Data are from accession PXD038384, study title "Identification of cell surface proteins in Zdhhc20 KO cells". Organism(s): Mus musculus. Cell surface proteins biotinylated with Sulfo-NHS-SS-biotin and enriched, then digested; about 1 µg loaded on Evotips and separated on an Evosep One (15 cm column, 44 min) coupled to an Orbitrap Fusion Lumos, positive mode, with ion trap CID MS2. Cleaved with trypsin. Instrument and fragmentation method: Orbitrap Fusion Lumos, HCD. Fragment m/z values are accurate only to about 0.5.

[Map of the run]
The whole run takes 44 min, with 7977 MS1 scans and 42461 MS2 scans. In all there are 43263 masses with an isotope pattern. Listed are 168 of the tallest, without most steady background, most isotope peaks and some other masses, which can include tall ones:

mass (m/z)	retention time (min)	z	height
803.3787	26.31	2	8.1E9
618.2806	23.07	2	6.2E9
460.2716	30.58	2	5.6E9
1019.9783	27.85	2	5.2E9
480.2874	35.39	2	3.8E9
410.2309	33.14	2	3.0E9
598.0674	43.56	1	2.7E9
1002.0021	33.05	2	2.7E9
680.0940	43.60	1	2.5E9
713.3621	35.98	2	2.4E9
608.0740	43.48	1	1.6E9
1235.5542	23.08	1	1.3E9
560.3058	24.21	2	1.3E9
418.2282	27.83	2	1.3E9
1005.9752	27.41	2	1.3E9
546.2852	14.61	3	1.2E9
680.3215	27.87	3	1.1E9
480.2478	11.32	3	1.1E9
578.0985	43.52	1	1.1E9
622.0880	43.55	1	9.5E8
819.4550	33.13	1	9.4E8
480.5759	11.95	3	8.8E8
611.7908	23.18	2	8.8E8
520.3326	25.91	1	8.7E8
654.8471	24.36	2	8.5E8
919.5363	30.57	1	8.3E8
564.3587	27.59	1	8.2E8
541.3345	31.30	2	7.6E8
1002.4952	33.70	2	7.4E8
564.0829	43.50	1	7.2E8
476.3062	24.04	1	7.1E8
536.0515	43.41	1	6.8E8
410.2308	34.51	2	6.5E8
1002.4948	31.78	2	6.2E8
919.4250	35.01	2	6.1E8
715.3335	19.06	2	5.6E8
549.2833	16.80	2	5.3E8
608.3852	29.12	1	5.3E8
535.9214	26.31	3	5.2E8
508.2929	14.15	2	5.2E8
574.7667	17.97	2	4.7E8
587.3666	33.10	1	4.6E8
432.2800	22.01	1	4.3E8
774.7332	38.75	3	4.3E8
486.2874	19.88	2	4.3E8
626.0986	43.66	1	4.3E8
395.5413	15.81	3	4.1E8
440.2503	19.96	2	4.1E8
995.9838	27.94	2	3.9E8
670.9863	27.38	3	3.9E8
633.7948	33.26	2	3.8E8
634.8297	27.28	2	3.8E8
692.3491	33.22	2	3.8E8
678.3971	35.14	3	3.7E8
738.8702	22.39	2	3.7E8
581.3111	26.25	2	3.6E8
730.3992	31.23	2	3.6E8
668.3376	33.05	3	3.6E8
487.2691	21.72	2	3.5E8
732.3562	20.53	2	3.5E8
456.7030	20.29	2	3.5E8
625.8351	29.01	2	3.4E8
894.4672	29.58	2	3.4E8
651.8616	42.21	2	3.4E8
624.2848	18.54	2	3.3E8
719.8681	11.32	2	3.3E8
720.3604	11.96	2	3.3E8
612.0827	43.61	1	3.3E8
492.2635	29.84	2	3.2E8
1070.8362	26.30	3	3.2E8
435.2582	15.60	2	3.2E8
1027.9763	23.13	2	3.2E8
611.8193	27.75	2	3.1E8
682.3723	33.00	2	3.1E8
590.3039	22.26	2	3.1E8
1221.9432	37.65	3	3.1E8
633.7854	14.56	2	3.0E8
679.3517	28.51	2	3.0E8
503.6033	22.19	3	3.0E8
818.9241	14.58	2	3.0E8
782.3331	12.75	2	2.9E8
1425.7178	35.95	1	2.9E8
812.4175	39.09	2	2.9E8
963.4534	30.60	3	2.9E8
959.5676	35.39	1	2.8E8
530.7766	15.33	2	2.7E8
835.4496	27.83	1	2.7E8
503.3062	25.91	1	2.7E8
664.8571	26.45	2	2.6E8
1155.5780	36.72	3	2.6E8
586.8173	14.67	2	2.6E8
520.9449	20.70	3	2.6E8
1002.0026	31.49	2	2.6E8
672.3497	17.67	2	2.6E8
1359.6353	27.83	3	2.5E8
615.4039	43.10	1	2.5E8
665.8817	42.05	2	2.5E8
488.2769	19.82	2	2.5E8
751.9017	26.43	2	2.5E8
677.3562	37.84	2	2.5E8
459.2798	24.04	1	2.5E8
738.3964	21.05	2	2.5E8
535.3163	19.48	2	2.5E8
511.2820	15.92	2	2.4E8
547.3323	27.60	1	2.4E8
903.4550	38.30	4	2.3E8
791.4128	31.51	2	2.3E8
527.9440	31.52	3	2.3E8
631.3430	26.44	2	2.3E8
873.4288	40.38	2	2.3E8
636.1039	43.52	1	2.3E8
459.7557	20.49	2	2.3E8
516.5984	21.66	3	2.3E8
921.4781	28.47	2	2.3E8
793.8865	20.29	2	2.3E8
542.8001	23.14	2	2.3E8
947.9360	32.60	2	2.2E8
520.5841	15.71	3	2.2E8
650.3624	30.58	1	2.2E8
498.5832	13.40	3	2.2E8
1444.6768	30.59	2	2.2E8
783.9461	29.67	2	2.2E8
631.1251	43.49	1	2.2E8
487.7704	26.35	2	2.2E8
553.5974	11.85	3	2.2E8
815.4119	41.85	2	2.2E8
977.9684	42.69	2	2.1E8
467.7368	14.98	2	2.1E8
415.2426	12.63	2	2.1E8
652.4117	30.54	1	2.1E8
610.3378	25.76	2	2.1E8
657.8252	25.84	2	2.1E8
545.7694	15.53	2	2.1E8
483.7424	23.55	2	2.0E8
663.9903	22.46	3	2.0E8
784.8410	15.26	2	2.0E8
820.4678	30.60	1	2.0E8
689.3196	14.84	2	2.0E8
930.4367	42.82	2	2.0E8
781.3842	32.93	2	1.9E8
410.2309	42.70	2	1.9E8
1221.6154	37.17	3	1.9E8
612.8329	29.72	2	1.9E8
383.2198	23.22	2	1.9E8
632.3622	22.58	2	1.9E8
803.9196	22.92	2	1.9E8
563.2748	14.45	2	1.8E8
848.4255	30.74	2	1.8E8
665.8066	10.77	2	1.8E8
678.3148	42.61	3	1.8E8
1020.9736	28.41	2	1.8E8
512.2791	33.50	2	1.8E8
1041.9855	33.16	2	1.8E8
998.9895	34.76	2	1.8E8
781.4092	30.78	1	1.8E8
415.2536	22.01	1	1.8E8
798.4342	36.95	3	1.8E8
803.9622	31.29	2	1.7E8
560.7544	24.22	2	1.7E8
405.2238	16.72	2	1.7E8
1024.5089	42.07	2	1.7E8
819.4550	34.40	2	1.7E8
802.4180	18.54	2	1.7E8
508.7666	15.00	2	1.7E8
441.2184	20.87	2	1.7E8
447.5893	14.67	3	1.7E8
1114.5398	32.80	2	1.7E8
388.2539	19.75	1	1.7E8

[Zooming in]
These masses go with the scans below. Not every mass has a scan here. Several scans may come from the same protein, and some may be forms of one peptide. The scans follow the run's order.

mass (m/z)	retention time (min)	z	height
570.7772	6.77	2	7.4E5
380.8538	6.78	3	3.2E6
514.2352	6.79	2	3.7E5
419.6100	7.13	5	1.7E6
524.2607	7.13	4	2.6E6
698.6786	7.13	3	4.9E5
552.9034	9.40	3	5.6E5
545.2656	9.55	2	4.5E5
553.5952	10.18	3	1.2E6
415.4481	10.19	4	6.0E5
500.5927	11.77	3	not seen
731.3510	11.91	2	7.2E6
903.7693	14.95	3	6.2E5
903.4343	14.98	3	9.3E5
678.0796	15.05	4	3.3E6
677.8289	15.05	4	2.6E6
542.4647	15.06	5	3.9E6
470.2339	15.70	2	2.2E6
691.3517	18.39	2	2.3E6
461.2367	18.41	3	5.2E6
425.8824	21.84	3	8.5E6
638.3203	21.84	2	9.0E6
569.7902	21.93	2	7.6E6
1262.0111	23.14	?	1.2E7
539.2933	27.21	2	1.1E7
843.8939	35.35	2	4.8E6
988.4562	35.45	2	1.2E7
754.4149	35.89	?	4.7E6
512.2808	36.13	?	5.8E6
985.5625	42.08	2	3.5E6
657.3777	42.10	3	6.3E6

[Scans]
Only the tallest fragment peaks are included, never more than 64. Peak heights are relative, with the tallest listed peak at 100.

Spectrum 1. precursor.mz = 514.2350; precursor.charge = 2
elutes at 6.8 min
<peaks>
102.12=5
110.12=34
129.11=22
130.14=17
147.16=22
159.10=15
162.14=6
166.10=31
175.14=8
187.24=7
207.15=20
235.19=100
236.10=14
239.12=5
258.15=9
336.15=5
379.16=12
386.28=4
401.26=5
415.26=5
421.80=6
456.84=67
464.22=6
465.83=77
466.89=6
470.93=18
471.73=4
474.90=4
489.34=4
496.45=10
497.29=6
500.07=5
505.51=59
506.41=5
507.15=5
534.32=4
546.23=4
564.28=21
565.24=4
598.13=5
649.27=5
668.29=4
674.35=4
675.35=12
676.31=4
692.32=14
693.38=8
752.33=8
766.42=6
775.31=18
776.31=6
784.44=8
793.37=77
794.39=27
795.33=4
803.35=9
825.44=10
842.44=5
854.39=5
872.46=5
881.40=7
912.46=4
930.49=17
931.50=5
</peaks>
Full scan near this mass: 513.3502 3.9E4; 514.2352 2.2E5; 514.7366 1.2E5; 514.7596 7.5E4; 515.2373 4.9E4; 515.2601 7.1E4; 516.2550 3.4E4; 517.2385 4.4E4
Peak annotations: 147.16 -> y1 +K; 379.16 -> y3 +CE; 564.28 -> y5 +GQ; 692.32 -> y6 +Q; 793.37 -> y7 +T; 930.49 -> y8 +H; 465.83 -> y8^2+; 235.19 -> b2 +PH; 336.15 -> b3 +T; 464.22 -> b4 +Q; 649.27 -> b6 +GQ; 752.33 -> b7 +C; 881.40 -> b8 +E; 129.11 -> y1-18; 258.15 -> y2-18; 489.34 -> y4-18; 546.23 -> y5-18; 674.35 -> y6-18; 675.35 -> y6-17; 775.31 -> y7-18; 912.46 -> y8-18; 456.84 -> y8-18^2+; 207.15 -> a2; 505.51 -> precursor-18^2+; 110.12 -> imm(H); 565.24 -> y5 isotope; 676.31 -> y6-17 isotope; 693.38 -> y6 isotope; 794.39 -> y7 isotope; 931.50 -> y8 isotope
Best match: PHTQGQCEK
Confidence: confident
Runners-up: none in contention

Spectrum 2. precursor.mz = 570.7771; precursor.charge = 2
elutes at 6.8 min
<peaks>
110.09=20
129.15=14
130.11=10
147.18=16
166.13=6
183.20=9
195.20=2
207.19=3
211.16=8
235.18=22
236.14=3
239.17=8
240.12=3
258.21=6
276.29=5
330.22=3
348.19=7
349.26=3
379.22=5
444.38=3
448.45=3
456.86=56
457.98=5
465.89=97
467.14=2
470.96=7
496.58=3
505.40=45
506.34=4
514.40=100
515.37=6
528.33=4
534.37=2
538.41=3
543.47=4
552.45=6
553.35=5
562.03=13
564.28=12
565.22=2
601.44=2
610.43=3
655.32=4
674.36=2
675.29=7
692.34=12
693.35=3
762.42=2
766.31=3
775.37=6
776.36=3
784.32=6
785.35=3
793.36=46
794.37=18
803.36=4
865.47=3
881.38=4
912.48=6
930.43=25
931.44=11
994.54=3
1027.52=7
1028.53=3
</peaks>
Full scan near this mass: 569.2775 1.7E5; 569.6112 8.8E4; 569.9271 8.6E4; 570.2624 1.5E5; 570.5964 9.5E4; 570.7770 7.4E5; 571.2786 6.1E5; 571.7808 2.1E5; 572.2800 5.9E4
Relative to scan 1, this peptide measures about 113.08 Da heavier. The two peak together, so the shorter may have broken off the longer in the ion source. Recurring here: that scan's y1, y3, y5, y6, y7, y8 and y8^2+. Shifted by that mass: scan 1's b2 to 348.19 (b3 here), b6 to 762.42 (b7 here), b7 to 865.47 (b8 here), b8 to 994.54 (b9 here).
Peak annotations: 147.18 -> y1 +K; 276.29 -> y2 +E; 379.22 -> y3 +C; 564.28 -> y5 +GQ; 692.34 -> y6 +Q; 793.36 -> y7 +T; 930.43 -> y8 +H; 465.89 -> y8^2+; 1027.52 -> y9 +P; 514.40 -> y9^2+; 211.16 -> b2 +IP; 348.19 -> b3 +H; 762.42 -> b7; 865.47 -> b8 +C; 994.54 -> b9 +E; 129.15 -> y1-18; 258.21 -> y2-18; 674.36 -> y6-18; 675.29 -> y6-17; 775.37 -> y7-18; 912.48 -> y8-18; 456.86 -> y8-18^2+; 505.40 -> y9-18^2+; 330.22 -> b3-18; 183.20 -> a2; 562.03 -> precursor-18^2+; 110.09 -> imm(H); 565.22 -> y5 isotope; 693.35 -> y6 isotope; 794.37 -> y7 isotope; 931.44 -> y8 isotope; 1028.53 -> y9 isotope
Best match: IPHTQGQCEK
Confidence: confident
Runners-up: none in contention

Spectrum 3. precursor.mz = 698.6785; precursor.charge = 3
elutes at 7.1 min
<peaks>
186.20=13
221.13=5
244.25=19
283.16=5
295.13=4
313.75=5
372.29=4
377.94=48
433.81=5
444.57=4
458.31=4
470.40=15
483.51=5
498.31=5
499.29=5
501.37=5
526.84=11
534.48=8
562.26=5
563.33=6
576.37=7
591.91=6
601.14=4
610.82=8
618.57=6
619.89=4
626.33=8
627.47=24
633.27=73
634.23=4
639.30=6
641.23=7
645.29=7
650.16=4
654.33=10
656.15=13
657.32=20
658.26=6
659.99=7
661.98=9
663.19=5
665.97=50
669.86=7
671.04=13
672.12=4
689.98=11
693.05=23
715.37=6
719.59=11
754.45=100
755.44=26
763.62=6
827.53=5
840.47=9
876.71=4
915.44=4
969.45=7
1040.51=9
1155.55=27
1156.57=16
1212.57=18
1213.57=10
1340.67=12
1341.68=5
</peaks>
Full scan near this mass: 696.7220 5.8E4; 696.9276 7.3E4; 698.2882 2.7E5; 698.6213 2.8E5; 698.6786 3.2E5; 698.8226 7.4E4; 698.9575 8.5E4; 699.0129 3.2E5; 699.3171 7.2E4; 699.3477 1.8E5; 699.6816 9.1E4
Peak annotations: 657.32 -> y5; 754.45 -> y6 +P; 377.94 -> y6^2+; 470.40 -> y8^2+ +GK; 563.33 -> y10^2+ +AD; 876.71 -> y15^2+; 499.29 -> b5; 840.47 -> b8 +PED; 969.45 -> b9 +E; 1040.51 -> b10 +A; 1155.55 -> b11 +D; 1212.57 -> b12 +G; 1340.67 -> b13 +K; 671.04 -> b13^2+; 719.59 -> b14^2+ +P; 661.98 -> b13-18^2+; 693.05 -> precursor-18^3+; 658.26 -> y5 isotope; 755.44 -> y6 isotope; 1156.57 -> b11 isotope; 1213.57 -> b12 isotope; 1341.68 -> b13 isotope
Best match: SPGTRPEDEADGKPPQREK
Confidence: confident
Runners-up: none in contention

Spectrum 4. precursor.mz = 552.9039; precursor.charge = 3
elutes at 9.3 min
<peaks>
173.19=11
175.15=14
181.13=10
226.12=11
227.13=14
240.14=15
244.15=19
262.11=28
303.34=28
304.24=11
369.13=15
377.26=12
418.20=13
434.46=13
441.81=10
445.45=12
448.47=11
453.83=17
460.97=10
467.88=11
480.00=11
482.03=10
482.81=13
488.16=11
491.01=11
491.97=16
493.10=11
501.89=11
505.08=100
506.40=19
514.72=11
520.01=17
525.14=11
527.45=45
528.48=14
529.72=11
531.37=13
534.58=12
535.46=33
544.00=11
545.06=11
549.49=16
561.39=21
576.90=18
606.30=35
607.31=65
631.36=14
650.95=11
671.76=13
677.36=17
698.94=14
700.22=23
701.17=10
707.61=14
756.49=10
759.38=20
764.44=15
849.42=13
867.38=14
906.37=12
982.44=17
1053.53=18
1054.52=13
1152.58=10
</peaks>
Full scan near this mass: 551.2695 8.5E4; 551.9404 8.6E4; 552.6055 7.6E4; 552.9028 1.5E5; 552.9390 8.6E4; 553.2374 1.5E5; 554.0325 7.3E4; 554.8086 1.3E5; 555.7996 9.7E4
Peak annotations: 303.34 -> y2 +RK; 418.20 -> y3 +D; 606.30 -> y5 +TS; 677.36 -> y6 +A; 764.44 -> y7 +S; 867.38 -> y8 +C; 434.46 -> y8^2+; 982.44 -> y9 +D; 491.97 -> y9^2+; 1053.53 -> y10 +A; 527.45 -> y10^2+; 1152.58 -> y11 +V; 707.61 -> y13^2+ +NM[Oxidation]; 244.15 -> b2 +DQ; 505.08 -> b4 +NM[Oxidation]; 226.12 -> b2-18; 227.13 -> b2-17; 488.16 -> b4-17; 576.90 -> y11^2+ or b11^2+; 1054.52 -> y10 isotope
Best match: DQNM[Oxidation]VADCSATSDRK
Confidence: confident
Runners-up: none in contention

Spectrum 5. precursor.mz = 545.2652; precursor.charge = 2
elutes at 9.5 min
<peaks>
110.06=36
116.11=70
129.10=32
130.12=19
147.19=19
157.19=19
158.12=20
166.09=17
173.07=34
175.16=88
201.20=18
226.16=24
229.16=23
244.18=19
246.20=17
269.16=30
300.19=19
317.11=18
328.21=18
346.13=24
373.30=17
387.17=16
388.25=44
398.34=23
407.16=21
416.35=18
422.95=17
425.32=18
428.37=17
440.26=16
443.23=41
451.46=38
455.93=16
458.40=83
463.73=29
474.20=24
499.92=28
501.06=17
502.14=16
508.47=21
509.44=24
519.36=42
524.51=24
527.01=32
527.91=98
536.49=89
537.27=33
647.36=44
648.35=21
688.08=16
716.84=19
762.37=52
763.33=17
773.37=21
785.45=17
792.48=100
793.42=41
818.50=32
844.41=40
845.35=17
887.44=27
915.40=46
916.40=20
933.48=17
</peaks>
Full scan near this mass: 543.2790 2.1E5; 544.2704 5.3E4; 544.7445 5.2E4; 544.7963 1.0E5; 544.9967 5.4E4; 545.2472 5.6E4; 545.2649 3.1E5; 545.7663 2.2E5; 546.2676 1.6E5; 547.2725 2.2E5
Peak annotations: 175.16 -> y1 +R; 246.20 -> y2 +A; 317.11 -> y3 +A; 388.25 -> y4 +A; 519.36 -> y5 +M; 647.36 -> y6 +Q; 762.37 -> y7 +D; 328.21 -> b3 +GNR; 443.23 -> b4 +D; 773.37 -> b7 +QMA; 844.41 -> b8 +A; 915.40 -> b9 +A; 458.40 -> b9^2+; 157.19 -> y1-18; 158.12 -> y1-17; 229.16 -> y2-17; 887.44 -> a9; 300.19 -> a3 or y3-17; 536.49 -> precursor-18^2+; 648.35 -> y6 isotope; 763.33 -> y7 isotope; 845.35 -> b8 isotope; 916.40 -> b9 isotope
Best match: GNRDQMAAAR
Confidence: confident
Runners-up: none in contention

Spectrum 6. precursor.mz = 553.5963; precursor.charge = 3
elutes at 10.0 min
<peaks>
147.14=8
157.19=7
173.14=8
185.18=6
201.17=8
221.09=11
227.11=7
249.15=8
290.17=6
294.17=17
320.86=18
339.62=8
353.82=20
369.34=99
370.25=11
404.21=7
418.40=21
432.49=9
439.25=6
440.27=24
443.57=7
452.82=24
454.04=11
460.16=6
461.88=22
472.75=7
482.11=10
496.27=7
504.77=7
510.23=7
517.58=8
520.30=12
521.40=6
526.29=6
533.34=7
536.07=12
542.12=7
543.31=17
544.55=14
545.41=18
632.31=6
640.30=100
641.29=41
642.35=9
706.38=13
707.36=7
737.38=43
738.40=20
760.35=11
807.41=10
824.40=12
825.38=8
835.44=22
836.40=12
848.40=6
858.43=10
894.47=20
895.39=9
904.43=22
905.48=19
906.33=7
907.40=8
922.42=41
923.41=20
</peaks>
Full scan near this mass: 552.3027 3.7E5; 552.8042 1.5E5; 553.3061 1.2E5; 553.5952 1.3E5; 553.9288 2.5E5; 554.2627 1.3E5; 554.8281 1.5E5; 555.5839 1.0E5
Peak annotations: 440.27 -> y4; 543.31 -> y5 +C; 640.30 -> y6 +P; 320.86 -> y6^2+; 737.38 -> y7 +P; 369.34 -> y7^2+; 824.40 -> y8 +S; 294.17 -> b2 +RH; 520.30 -> b4 +PE; 706.38 -> b6 +GE; 353.82 -> b6^2+; 835.44 -> b7 +E; 418.40 -> b7^2+; 922.42 -> b8 +S; 461.88 -> b8^2+; 510.23 -> b9^2+ +P; 157.19 -> y1-18; 526.29 -> y5-17; 904.43 -> b8-18; 452.82 -> b8-18^2+; 807.41 -> y8-17 or a7; 641.29 -> y6 isotope; 707.36 -> b6 isotope; 738.40 -> y7 isotope; 825.38 -> y8 isotope; 836.40 -> b7 isotope; 923.41 -> b8 isotope
Best match: RHPEGEESPPCPAPR
Confidence: confident
Runners-up: none in contention

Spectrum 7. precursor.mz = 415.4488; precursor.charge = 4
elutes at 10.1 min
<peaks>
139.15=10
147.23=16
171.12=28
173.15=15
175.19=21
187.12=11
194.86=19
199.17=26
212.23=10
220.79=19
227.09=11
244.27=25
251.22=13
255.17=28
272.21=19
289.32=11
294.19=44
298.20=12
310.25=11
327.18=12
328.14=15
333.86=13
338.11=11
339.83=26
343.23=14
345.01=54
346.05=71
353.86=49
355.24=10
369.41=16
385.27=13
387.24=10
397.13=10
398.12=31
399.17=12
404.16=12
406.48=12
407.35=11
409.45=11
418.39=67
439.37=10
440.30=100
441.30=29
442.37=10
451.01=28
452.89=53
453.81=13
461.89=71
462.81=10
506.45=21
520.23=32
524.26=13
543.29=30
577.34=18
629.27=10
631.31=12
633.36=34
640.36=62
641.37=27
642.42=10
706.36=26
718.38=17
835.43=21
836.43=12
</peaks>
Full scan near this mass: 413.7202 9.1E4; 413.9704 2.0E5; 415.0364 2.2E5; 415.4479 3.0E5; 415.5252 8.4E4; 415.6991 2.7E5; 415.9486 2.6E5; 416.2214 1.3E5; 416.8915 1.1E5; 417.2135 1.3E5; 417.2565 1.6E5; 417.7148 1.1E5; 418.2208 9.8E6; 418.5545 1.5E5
The same neutral mass as scan 6, at another charge and at about the same time. Shared peaks include scan 6's b6^2+, b7, b7^2+, b8^2+, y4, y5, y6 and y7^2+.
Peak annotations: 175.19 -> y1 +R; 272.21 -> y2 +P; 343.23 -> y3 +A; 440.30 -> y4 +P; 220.79 -> y4^2+; 543.29 -> y5 +C; 640.36 -> y6 +P; 369.41 -> y7^2+ +P; 294.19 -> b2 +RH; 520.23 -> b4 +PE; 577.34 -> b5 +G; 289.32 -> b5^2+; 706.36 -> b6 +E; 353.86 -> b6^2+; 835.43 -> b7 +E; 418.39 -> b7^2+; 461.89 -> b8^2+ +S; 255.17 -> y2-17; 452.89 -> b8-18^2+; 441.30 -> y4 isotope; 641.37 -> y6 isotope; 836.43 -> b7 isotope
Best match: RHPEGEESPPCPAPR
Confidence: confident
Runners-up: none in contention

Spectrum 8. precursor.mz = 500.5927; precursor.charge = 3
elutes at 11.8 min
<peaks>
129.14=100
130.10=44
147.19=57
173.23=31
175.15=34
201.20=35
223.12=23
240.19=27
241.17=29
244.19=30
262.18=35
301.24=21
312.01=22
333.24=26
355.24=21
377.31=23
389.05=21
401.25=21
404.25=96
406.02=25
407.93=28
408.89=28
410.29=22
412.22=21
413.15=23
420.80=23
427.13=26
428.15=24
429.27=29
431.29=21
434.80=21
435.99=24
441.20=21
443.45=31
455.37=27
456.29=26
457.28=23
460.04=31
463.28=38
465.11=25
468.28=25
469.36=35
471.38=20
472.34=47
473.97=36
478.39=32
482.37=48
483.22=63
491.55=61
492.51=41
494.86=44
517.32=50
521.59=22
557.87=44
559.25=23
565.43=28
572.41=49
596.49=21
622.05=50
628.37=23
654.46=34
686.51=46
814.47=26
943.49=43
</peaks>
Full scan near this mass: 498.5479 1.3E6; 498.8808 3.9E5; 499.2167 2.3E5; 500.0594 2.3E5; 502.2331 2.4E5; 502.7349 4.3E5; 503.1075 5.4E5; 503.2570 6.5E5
Peak annotations: 175.15 -> y1 +R; 389.05 -> y3 +LT; 654.46 -> y5 +HK; 628.37 -> b5-18; 517.32 -> y4 or b4; 494.86 -> precursor-18^3+
Best match: MKQEEEAHKLTR
Confidence: likely
Runners-up: none in contention

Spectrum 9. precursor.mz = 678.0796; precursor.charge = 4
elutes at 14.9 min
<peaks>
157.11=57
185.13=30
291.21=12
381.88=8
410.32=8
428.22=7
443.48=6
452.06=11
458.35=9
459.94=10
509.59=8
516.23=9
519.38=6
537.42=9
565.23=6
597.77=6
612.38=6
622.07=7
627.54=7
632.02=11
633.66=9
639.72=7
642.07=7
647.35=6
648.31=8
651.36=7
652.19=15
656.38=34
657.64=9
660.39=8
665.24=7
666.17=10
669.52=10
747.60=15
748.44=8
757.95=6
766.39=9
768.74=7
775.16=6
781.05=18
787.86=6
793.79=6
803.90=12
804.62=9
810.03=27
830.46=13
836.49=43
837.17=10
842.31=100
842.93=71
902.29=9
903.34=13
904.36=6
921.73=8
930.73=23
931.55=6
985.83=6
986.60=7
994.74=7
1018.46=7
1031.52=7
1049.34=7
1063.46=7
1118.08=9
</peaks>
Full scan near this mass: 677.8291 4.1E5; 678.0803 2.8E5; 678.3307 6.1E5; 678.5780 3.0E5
Peak annotations: 291.21 -> y3 +SGK; 428.22 -> y4 +H; 565.23 -> y5 +H; 766.39 -> y8 +SGG; 1018.46 -> y10 +DH; 666.17 -> y13^2+ +AQL; 747.60 -> y14^2+ +Y; 803.90 -> y15^2+ +I; 902.29 -> y17^2+ +PV; 930.73 -> y18^2+ +G; 994.74 -> y19^2+ +Q; 810.03 -> y24^3+; 842.31 -> y25^3+ +P; 185.13 -> b2 +SP; 410.32 -> y4-18; 837.17 -> b17-18^2+; 157.11 -> a2; 903.34 -> y9 or b18^2+
Best match: SPPSAGSHQGPVIYAQLDHSGGHHSGK isolated at M+1
Confidence: confident
Runners-up: none in contention

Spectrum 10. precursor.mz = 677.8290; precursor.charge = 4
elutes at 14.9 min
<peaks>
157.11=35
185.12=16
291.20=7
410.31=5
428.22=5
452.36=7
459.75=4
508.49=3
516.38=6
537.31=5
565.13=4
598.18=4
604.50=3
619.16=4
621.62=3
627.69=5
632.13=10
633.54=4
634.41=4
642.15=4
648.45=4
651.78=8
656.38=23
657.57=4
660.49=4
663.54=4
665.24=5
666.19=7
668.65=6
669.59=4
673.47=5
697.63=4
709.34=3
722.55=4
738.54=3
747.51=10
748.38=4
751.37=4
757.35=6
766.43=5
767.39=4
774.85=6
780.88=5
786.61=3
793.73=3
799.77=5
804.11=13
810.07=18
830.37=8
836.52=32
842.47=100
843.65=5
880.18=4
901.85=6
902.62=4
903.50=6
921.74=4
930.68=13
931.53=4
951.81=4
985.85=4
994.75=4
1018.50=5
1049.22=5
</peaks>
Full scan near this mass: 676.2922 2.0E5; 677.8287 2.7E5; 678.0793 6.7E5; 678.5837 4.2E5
Peak annotations: 291.20 -> y3 +SGK; 428.22 -> y4 +H; 766.43 -> y8; 1018.50 -> y10 +DH; 747.51 -> y14^2+; 804.11 -> y15^2+ +I; 930.68 -> y18^2+ +GPV; 810.07 -> y24^3+; 842.47 -> y25^3+ +P; 185.12 -> b2 +SP; 157.11 -> a2
Best match: SPPSAGSHQGPVIYAQLDHSGGHHSGK
Confidence: confident
Runners-up: none in contention

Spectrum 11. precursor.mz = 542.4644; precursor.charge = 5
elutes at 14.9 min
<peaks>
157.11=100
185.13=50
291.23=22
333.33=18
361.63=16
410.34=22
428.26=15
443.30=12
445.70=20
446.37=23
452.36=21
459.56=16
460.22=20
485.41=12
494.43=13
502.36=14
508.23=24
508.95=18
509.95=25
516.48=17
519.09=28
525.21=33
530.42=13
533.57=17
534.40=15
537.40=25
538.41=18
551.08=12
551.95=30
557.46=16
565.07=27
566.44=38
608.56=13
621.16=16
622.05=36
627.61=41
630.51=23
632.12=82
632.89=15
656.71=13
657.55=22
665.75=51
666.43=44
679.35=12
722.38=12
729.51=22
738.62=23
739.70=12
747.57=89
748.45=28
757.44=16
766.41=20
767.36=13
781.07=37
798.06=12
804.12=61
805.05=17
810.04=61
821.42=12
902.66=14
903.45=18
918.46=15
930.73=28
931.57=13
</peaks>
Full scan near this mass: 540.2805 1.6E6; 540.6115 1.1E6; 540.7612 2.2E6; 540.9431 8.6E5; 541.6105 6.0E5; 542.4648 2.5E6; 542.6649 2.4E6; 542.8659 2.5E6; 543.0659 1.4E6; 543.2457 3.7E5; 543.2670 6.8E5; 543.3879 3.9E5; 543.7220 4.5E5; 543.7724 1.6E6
Same neutral mass as scan 10, in a different charge state and at about the same time. The peaks in common include that scan's y4, y14^2+ and y15^2+.
Peak annotations: 428.26 -> y4; 565.07 -> y5 +H; 622.05 -> y6 +G; 679.35 -> y7 +G; 566.44 -> y11^2+; 665.75 -> y13^2+ +AQ; 747.57 -> y14^2+ +Y; 804.12 -> y15^2+ +I; 502.36 -> b11^2+; 157.11 -> a2; 185.13 -> b2 or b4^2+; 903.45 -> b18^2+ or y9
Best match: SPPSAGSHQGPVIYAQLDHSGGHHSGK
Confidence: confident
Runners-up: none in contention

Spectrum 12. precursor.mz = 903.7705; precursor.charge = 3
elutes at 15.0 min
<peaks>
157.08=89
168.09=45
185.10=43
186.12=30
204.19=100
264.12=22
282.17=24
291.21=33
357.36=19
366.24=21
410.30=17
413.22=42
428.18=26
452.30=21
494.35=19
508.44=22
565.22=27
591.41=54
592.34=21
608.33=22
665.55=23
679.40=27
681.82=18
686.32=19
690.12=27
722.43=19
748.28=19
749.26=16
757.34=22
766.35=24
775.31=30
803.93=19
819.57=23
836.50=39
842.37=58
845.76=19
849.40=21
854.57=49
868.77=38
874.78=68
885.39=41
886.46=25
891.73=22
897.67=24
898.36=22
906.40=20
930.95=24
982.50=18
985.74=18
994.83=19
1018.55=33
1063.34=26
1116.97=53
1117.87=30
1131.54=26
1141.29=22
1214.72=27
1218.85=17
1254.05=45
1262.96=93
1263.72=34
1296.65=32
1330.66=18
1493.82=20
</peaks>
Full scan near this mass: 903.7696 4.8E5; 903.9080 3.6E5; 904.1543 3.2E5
Peak annotations: 204.19 -> y2 +GK; 291.21 -> y3 +S; 428.18 -> y4 +H; 565.22 -> y5 +H; 679.40 -> y7 +GG; 766.35 -> y8 +S; 452.30 -> y9^2+ +H; 1018.55 -> y10 +D; 1131.54 -> y11 +L; 1330.66 -> y13 +AQ; 1493.82 -> y14 +Y; 803.93 -> y15^2+ +I; 930.95 -> y18^2+ +GPV; 994.83 -> y19^2+ +Q; 1063.34 -> y20^2+ +H; 757.34 -> y22^3+ +GS; 1262.96 -> y25^2+ +PSA; 842.37 -> y25^3+; 874.78 -> y26^3+ +P; 185.10 -> b2 +SP; 282.17 -> b3 +P; 849.40 -> b9; 906.40 -> b10 +G; 608.33 -> b13^2+ +PVI; 690.12 -> b14^2+ +Y; 1141.29 -> b23^2+; 410.30 -> y4-18; 985.74 -> y19-18^2+; 264.12 -> b3-18; 157.08 -> a2; 897.67 -> precursor-18^3+
Best match: SPPSAGSHQGPVIYAQLDHSGGHHSGK isolated at M+1
Confidence: confident
Runners-up: none in contention

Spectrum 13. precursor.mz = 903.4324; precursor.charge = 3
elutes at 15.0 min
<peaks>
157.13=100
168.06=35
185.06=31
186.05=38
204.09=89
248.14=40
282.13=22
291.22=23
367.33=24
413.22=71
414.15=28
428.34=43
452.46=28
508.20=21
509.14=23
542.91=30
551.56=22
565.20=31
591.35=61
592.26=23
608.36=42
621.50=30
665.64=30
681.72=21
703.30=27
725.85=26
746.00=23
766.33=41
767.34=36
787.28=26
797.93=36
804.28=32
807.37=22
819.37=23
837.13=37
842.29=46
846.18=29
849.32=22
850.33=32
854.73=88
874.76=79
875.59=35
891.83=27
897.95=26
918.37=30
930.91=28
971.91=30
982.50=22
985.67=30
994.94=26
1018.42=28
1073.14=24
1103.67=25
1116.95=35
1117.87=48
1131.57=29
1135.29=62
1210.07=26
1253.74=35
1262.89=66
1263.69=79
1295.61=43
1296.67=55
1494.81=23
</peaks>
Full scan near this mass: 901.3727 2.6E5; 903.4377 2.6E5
The same neutral mass as scan 11, in a different charge state and at about the same time. The peaks in common include scan 11's y4, y5, y13^2+ and y15^2+.
Peak annotations: 204.09 -> y2 +GK; 291.22 -> y3 +S; 428.34 -> y4 +H; 565.20 -> y5 +H; 766.33 -> y8 +SGG; 452.46 -> y9^2+ +H; 1018.42 -> y10 +D; 1131.57 -> y11 +L; 665.64 -> y13^2+ +AQ; 804.28 -> y15^2+ +IY; 930.91 -> y18^2+ +GPV; 994.94 -> y19^2+ +Q; 1135.29 -> y22^2+ +GSH; 1262.89 -> y25^2+ +PSA; 842.29 -> y25^3+; 874.76 -> y26^3+ +P; 185.06 -> b2 +SP; 282.13 -> b3 +P; 849.32 -> b9; 608.36 -> b13^2+; 725.85 -> b15^2+ +YA; 846.18 -> b17^2+ +QL; 971.91 -> b19^2+ +DH; 1210.07 -> b24^2+; 854.73 -> b26^3+ +SG; 186.05 -> y2-18; 837.13 -> b17-18^2+; 157.13 -> a2; 703.30 -> b8-18 or y20-18^3+
Best match: SPPSAGSHQGPVIYAQLDHSGGHHSGK
Confidence: confident
Runners-up: none in contention

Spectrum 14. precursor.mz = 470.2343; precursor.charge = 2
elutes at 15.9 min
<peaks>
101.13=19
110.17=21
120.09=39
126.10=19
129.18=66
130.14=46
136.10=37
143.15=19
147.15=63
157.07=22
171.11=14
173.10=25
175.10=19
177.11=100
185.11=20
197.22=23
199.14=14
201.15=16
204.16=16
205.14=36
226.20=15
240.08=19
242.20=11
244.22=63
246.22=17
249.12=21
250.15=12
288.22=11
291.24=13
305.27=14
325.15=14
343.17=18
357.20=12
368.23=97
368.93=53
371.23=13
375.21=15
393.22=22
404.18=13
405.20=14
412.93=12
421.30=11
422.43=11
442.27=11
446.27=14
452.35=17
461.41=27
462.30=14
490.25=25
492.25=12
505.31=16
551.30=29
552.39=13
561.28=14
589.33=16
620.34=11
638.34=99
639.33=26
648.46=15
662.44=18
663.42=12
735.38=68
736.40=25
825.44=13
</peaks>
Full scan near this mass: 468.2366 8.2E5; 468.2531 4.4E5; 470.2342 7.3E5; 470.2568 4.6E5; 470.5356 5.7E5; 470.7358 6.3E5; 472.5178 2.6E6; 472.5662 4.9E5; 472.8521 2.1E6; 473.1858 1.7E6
Peak annotations: 147.15 -> y1 +K; 246.22 -> y2 +V; 393.22 -> y3 +F; 551.30 -> y5 +GT; 638.34 -> y6 +S; 735.38 -> y7 +P; 368.23 -> y7^2+; 205.14 -> b2 +TC; 129.18 -> y1-18; 375.21 -> y3-18; 620.34 -> y6-18; 177.11 -> a2; 461.41 -> precursor-18^2+; 120.09 -> imm(F); 552.39 -> y5 isotope; 639.33 -> y6 isotope; 736.40 -> y7 isotope
Best match: TCPSGTFVK
Confidence: confident
Runners-up: none in contention

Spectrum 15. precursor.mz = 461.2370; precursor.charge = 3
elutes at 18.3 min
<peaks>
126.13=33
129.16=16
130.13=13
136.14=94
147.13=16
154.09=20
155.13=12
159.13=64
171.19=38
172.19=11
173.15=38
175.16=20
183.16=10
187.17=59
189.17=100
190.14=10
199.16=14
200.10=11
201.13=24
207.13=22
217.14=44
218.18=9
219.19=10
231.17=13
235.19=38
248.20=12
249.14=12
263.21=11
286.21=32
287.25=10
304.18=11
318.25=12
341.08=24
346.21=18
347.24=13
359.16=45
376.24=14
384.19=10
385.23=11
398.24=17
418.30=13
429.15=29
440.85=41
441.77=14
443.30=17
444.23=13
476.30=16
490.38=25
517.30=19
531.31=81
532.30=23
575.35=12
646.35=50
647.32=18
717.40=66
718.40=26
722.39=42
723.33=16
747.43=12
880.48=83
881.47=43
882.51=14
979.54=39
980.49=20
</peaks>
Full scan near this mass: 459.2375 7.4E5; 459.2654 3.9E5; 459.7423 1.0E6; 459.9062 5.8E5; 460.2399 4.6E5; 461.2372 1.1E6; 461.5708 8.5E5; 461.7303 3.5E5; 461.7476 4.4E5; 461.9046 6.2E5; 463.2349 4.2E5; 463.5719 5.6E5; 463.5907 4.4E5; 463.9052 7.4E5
Peak annotations: 418.30 -> y3 +RKD; 531.31 -> y4 +I; 646.35 -> y5 +D; 717.40 -> y6 +A; 359.16 -> y6^2+; 880.48 -> y7 +Y; 440.85 -> y7^2+; 979.54 -> y8 +V; 490.38 -> y8^2+; 217.14 -> b2 +SE; 304.18 -> b3 +S; 199.16 -> b2-18; 385.23 -> b4-18; 189.17 -> a2; 136.14 -> imm(Y); 532.30 -> y4 isotope; 881.47 -> y7 isotope; 980.49 -> y8 isotope
Best match: SESVVYADIRKD
Confidence: confident
Runners-up: none in contention

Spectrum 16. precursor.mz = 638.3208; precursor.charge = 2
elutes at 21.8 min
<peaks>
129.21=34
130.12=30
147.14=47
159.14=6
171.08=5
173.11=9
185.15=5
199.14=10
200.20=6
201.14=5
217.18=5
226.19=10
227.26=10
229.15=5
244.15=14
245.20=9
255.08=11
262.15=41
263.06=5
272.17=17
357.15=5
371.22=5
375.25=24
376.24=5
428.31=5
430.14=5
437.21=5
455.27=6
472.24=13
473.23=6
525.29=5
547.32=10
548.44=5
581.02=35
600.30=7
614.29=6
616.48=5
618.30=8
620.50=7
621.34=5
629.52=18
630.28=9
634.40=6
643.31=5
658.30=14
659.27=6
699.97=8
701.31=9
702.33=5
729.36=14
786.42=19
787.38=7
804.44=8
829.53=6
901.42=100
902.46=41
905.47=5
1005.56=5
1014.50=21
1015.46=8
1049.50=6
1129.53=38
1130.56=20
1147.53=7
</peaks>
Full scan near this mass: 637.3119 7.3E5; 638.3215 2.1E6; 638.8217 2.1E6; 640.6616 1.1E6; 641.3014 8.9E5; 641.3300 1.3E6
Peak annotations: 147.14 -> y1 +K; 262.15 -> y2 +D; 375.25 -> y3 +L; 547.32 -> y5 +GD; 618.30 -> y6 +A; 804.44 -> y7 +W; 905.47 -> y8 +T; 581.02 -> y10^2+ +RV; 272.17 -> b2 +DR; 371.22 -> b3 +V; 472.24 -> b4 +T; 658.30 -> b5 +W; 729.36 -> b6 +A; 786.42 -> b7 +G; 901.42 -> b8 +D; 1014.50 -> b9 +L; 1129.53 -> b10 +D; 129.21 -> y1-18; 357.15 -> y3-18; 600.30 -> y6-18; 255.08 -> b2-17; 455.27 -> b4-17; 244.15 -> a2 or y2-18; 629.52 -> precursor-18^2+; 159.14 -> imm(W); 376.24 -> y3 isotope; 548.44 -> y5 isotope; 659.27 -> b5 isotope; 902.46 -> b8 isotope; 1015.46 -> b9 isotope; 1130.56 -> b10 isotope
Best match: DRVTWAGDLDK
Confidence: confident
Runners-up: none in contention

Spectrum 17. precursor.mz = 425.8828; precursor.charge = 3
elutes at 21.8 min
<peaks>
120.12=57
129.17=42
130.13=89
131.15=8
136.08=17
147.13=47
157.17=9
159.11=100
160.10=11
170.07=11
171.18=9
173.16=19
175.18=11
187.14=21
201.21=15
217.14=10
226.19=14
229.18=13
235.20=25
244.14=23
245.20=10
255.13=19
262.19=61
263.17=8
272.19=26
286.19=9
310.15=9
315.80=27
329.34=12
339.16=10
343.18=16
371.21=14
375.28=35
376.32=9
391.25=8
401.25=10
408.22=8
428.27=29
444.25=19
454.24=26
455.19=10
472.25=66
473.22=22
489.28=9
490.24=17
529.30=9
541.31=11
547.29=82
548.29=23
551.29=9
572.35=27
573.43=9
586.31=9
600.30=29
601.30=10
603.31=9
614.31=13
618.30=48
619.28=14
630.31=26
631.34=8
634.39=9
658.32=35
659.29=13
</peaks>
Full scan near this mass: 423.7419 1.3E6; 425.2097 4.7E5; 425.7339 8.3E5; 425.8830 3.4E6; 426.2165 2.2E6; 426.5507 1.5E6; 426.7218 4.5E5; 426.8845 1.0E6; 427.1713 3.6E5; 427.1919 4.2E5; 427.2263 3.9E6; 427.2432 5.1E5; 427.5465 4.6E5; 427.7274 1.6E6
Same neutral mass as scan 16, at another charge and at about the same time. The peaks in common include that scan's b3, b4, b5, y1, y2, y3, y5 and y6.
Peak annotations: 147.13 -> y1 +K; 262.19 -> y2 +D; 375.28 -> y3 +L; 490.24 -> y4 +D; 547.29 -> y5 +G; 618.30 -> y6 +A; 272.19 -> b2 +DR; 371.21 -> b3 +V; 472.25 -> b4 +T; 658.32 -> b5 +W; 129.17 -> y1-18; 130.13 -> y1-17; 255.13 -> b2-17; 454.24 -> b4-18; 343.18 -> a3; 244.14 -> a2 or y2-18; 159.11 -> imm(W); 376.32 -> y3 isotope; 548.29 -> y5 isotope; 619.28 -> y6 isotope; 659.29 -> b5 isotope
Best match: DRVTWAGDLDK
Confidence: confident
Runners-up: none in contention

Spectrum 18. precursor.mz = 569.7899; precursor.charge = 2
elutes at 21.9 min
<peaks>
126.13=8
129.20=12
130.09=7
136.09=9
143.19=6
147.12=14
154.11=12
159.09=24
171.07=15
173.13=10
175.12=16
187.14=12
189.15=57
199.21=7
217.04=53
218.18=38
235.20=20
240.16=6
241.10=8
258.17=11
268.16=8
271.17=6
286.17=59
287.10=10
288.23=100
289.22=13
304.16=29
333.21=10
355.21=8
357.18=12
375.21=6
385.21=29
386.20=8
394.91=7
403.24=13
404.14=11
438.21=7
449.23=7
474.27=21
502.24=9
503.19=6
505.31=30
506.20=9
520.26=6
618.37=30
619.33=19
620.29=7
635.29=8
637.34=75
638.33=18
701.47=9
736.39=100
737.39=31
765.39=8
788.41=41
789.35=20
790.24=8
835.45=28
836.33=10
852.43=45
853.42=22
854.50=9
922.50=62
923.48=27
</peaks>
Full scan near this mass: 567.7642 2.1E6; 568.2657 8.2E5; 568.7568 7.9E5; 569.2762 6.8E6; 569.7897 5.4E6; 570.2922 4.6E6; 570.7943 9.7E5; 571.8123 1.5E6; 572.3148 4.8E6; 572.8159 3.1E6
Against scan 15, this peptide measures about 243.12 Da lighter. The peaks in common include that scan's b2 and b3. Moved by the same mass: that scan's y3 to 175.12 (y1 here), y4 to 288.23 (y2 here), y6 to 474.27 (y4 here), y7 to 637.34 (y5 here), y8 to 736.39 (y6 here).
Peak annotations: 175.12 -> y1 +R; 288.23 -> y2 +I; 474.27 -> y4 +AD; 637.34 -> y5 +Y; 736.39 -> y6 +V; 835.45 -> y7 +V; 922.50 -> y8 +S; 217.04 -> b2 +SE; 304.16 -> b3 +S; 502.24 -> b5 +VV; 271.17 -> y2-17; 199.21 -> b2-18; 286.17 -> b3-18; 189.15 -> a2; 375.21 -> a4; 385.21 -> b4-18 or y3-18; 403.24 -> y3 or b4; 136.09 -> imm(Y); 638.33 -> y5 isotope; 737.39 -> y6 isotope; 836.33 -> y7 isotope; 923.48 -> y8 isotope
Best match: SESVVYADIR
Confidence: confident
Runners-up: none in contention

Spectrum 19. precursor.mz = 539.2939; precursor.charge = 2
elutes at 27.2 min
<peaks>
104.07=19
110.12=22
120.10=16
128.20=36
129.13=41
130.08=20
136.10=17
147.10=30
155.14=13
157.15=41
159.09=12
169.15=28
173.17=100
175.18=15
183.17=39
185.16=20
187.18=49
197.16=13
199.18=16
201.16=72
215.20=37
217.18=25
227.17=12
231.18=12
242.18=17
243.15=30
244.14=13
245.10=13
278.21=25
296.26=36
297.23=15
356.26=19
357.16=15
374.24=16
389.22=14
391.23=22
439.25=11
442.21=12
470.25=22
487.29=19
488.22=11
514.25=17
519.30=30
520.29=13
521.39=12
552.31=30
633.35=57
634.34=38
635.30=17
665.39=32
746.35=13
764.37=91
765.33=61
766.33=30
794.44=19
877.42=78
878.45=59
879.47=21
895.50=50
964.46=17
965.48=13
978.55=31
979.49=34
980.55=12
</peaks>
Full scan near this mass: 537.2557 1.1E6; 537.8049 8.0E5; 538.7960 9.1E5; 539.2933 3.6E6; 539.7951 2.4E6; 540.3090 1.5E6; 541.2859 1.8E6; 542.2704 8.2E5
Peak annotations: 147.10 -> y1 +K; 278.21 -> y2 +M; 391.23 -> y3 +L; 519.30 -> y5 +GA; 633.35 -> y6 +N; 764.37 -> y7 +M; 877.42 -> y8 +L; 439.25 -> y8^2+; 978.55 -> y9 +T; 201.16 -> b2 +VT; 129.13 -> y1-18; 374.24 -> y3-17; 183.17 -> b2-18; 296.26 -> b3-18; 173.17 -> a2; 104.07 -> imm(M); 520.29 -> y5 isotope
Best match: VTLMNGALMK
Confidence: confident
Runners-up: none in contention

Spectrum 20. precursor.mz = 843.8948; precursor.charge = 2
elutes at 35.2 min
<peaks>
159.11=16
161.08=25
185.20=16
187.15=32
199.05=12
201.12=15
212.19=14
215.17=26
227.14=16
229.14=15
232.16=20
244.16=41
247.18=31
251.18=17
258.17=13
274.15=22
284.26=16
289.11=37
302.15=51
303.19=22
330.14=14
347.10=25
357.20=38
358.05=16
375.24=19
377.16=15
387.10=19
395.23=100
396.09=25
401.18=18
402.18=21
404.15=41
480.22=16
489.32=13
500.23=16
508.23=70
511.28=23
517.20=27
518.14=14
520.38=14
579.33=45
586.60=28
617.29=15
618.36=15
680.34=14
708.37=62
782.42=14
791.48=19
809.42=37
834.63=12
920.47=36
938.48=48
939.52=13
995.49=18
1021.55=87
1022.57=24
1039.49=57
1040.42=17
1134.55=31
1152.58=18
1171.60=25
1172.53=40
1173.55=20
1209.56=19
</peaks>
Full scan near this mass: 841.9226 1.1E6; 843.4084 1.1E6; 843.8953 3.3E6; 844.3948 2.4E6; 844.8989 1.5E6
Peak annotations: 247.18 -> y2 +DL; 375.24 -> y3 +Q; 258.17 -> b2 +AW; 395.23 -> b3 +H; 508.23 -> b4 +L; 579.33 -> b5 +A; 708.37 -> b6 +E; 809.42 -> b7 +T; 938.48 -> b8 +E; 1039.49 -> b9 +T; 520.38 -> b9^2+; 1152.58 -> b10 +L; 1209.56 -> b11 +G; 229.14 -> y2-18; 357.20 -> y3-18; 517.20 -> y5-18; 377.16 -> b3-18; 791.48 -> b7-18; 920.47 -> b8-18; 1021.55 -> b9-18; 1134.55 -> b10-18; 480.22 -> a4; 680.34 -> a6; 159.11 -> imm(W); 396.09 -> b3 isotope; 939.52 -> b8 isotope; 1022.57 -> b9-18 isotope; 1040.42 -> b9 isotope
Best match: AWHLAETETLGCQDL
Confidence: confident
Runners-up: none in contention

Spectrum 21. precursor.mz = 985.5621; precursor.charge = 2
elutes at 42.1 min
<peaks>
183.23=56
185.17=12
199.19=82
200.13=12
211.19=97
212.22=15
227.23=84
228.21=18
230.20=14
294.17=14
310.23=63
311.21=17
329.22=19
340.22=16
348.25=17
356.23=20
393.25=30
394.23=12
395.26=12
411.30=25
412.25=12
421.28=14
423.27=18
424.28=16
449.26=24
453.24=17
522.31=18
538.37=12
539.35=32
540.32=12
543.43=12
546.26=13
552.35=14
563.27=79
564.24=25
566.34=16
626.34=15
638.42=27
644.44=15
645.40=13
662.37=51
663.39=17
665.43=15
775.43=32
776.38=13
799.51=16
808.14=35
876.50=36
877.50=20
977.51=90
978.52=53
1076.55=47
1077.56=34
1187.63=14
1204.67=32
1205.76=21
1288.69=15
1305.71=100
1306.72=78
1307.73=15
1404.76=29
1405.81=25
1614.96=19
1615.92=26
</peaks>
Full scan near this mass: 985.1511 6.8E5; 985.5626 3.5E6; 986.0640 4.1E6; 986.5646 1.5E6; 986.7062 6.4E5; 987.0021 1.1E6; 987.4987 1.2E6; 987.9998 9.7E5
Peak annotations: 348.25 -> y3 +NSK; 449.26 -> y4 +T; 563.27 -> y5 +N; 662.37 -> y6 +V; 775.43 -> y7 +L; 876.50 -> y8 +T; 977.51 -> y9 +T; 1076.55 -> y10 +V; 1204.67 -> y11 +Q; 1305.71 -> y12 +T; 1404.76 -> y13 +V; 1614.96 -> y15 +PL; 808.14 -> y15^2+; 227.23 -> b2 +LL; 356.23 -> b3 +E; 453.24 -> b4 +P; 566.34 -> b5 +L; 665.43 -> b6 +V; 546.26 -> y5-17; 1187.63 -> y11-17; 1288.69 -> y12-17; 199.19 -> a2; 538.37 -> a5; 644.44 -> y12-18^2+ or y6-18; 564.24 -> y5 isotope; 663.39 -> y6 isotope; 776.38 -> y7 isotope; 978.52 -> y9 isotope; 1077.56 -> y10 isotope; 1205.76 -> y11 isotope; 1306.72 -> y12 isotope; 1405.81 -> y13 isotope
Best match: LLEPLVTQVTTLVNTNSK
Confidence: probable
Runners-up: LLEPLVTQVTTLVNTSNK - unlikely

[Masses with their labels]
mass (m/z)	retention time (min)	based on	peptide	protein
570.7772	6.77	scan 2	IPHTQGQCEK	Tnfrsf23 (or a close relative)
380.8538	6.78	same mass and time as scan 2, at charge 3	IPHTQGQCEK	Tnfrsf23 (or a close relative)
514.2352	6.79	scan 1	PHTQGQCEK	Tnfrsf23 (or a close relative)
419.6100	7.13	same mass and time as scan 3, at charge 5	SPGTRPEDEADGKPPQREK	Slc6a6
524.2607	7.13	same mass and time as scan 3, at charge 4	SPGTRPEDEADGKPPQREK	Slc6a6
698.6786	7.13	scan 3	SPGTRPEDEADGKPPQREK	Slc6a6
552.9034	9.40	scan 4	DQNM[Oxidation]VADCSATSDRK	Tnfrsf23
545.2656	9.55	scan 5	GNRDQMAAAR	Ctnna1
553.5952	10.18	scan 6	RHPEGEESPPCPAPR	Ltbr
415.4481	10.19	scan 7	RHPEGEESPPCPAPR	Ltbr
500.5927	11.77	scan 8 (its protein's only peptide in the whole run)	MKQEEEAHKLTR (uncertain)	Rd3, if the peptide is right (rests on one peptide)
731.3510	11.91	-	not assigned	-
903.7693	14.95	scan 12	SPPSAGSHQGPVIYAQLDHSGGHHSGK isolated at M+1	Mpzl1
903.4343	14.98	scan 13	SPPSAGSHQGPVIYAQLDHSGGHHSGK	Mpzl1
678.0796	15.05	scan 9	SPPSAGSHQGPVIYAQLDHSGGHHSGK isolated at M+1	Mpzl1
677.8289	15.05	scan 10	SPPSAGSHQGPVIYAQLDHSGGHHSGK	Mpzl1
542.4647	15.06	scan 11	SPPSAGSHQGPVIYAQLDHSGGHHSGK	Mpzl1
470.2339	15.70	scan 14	TCPSGTFVK	Tnfrsf23
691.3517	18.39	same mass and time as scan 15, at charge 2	SESVVYADIRKD	Mpzl1
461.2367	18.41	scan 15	SESVVYADIRKD	Mpzl1
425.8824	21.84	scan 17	DRVTWAGDLDK	Mpzl1
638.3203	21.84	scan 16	DRVTWAGDLDK	Mpzl1
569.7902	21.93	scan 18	SESVVYADIR	Mpzl1
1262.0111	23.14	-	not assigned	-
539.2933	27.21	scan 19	VTLMNGALMK	Slc6a6
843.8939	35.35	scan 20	AWHLAETETLGCQDL	Ltbr
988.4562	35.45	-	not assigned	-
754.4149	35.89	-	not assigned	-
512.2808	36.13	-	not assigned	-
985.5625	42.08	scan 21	LLEPLVTQVTTLVNTNSK	Ctnna1
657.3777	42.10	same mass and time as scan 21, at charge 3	LLEPLVTQVTTLVNTNSK	Ctnna1

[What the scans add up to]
- Scans 1, 2, 4 and 14: 4 peptides of Tumor necrosis factor receptor superfamily member 23 (Tnfrsf23, Q9ER63). These scans cover residues 52-60, 65-74 and 99-113 of its 176 residues. 2 of the peptides could also come from a close relative.
- Scans 3 and 19: 2 peptides of Sodium- and chloride-dependent taurine transporter (Slc6a6, O35316). These scans cover residues 25-43 and 602-611 of its 621 residues.
- Scans 5 and 21: 2 peptides of Catenin alpha-1 (Ctnna1, P26231). These scans cover residues 28-45 and 202-211 of its 906 residues.
- Scans 6, 7 and 20: 2 peptides of Tumor necrosis factor receptor superfamily member 3 (Ltbr, P50284). These scans cover residues 260-274 and 401-415 of its 415 residues.
- Scans 9, 10, 11, 12, 13, 15, 16, 17 and 18: 4 peptides of Myelin protein zero-like protein 1 (Mpzl1, Q3TEW6). These scans cover residues 105-115, 229-255 and 259-270 of its 270 residues.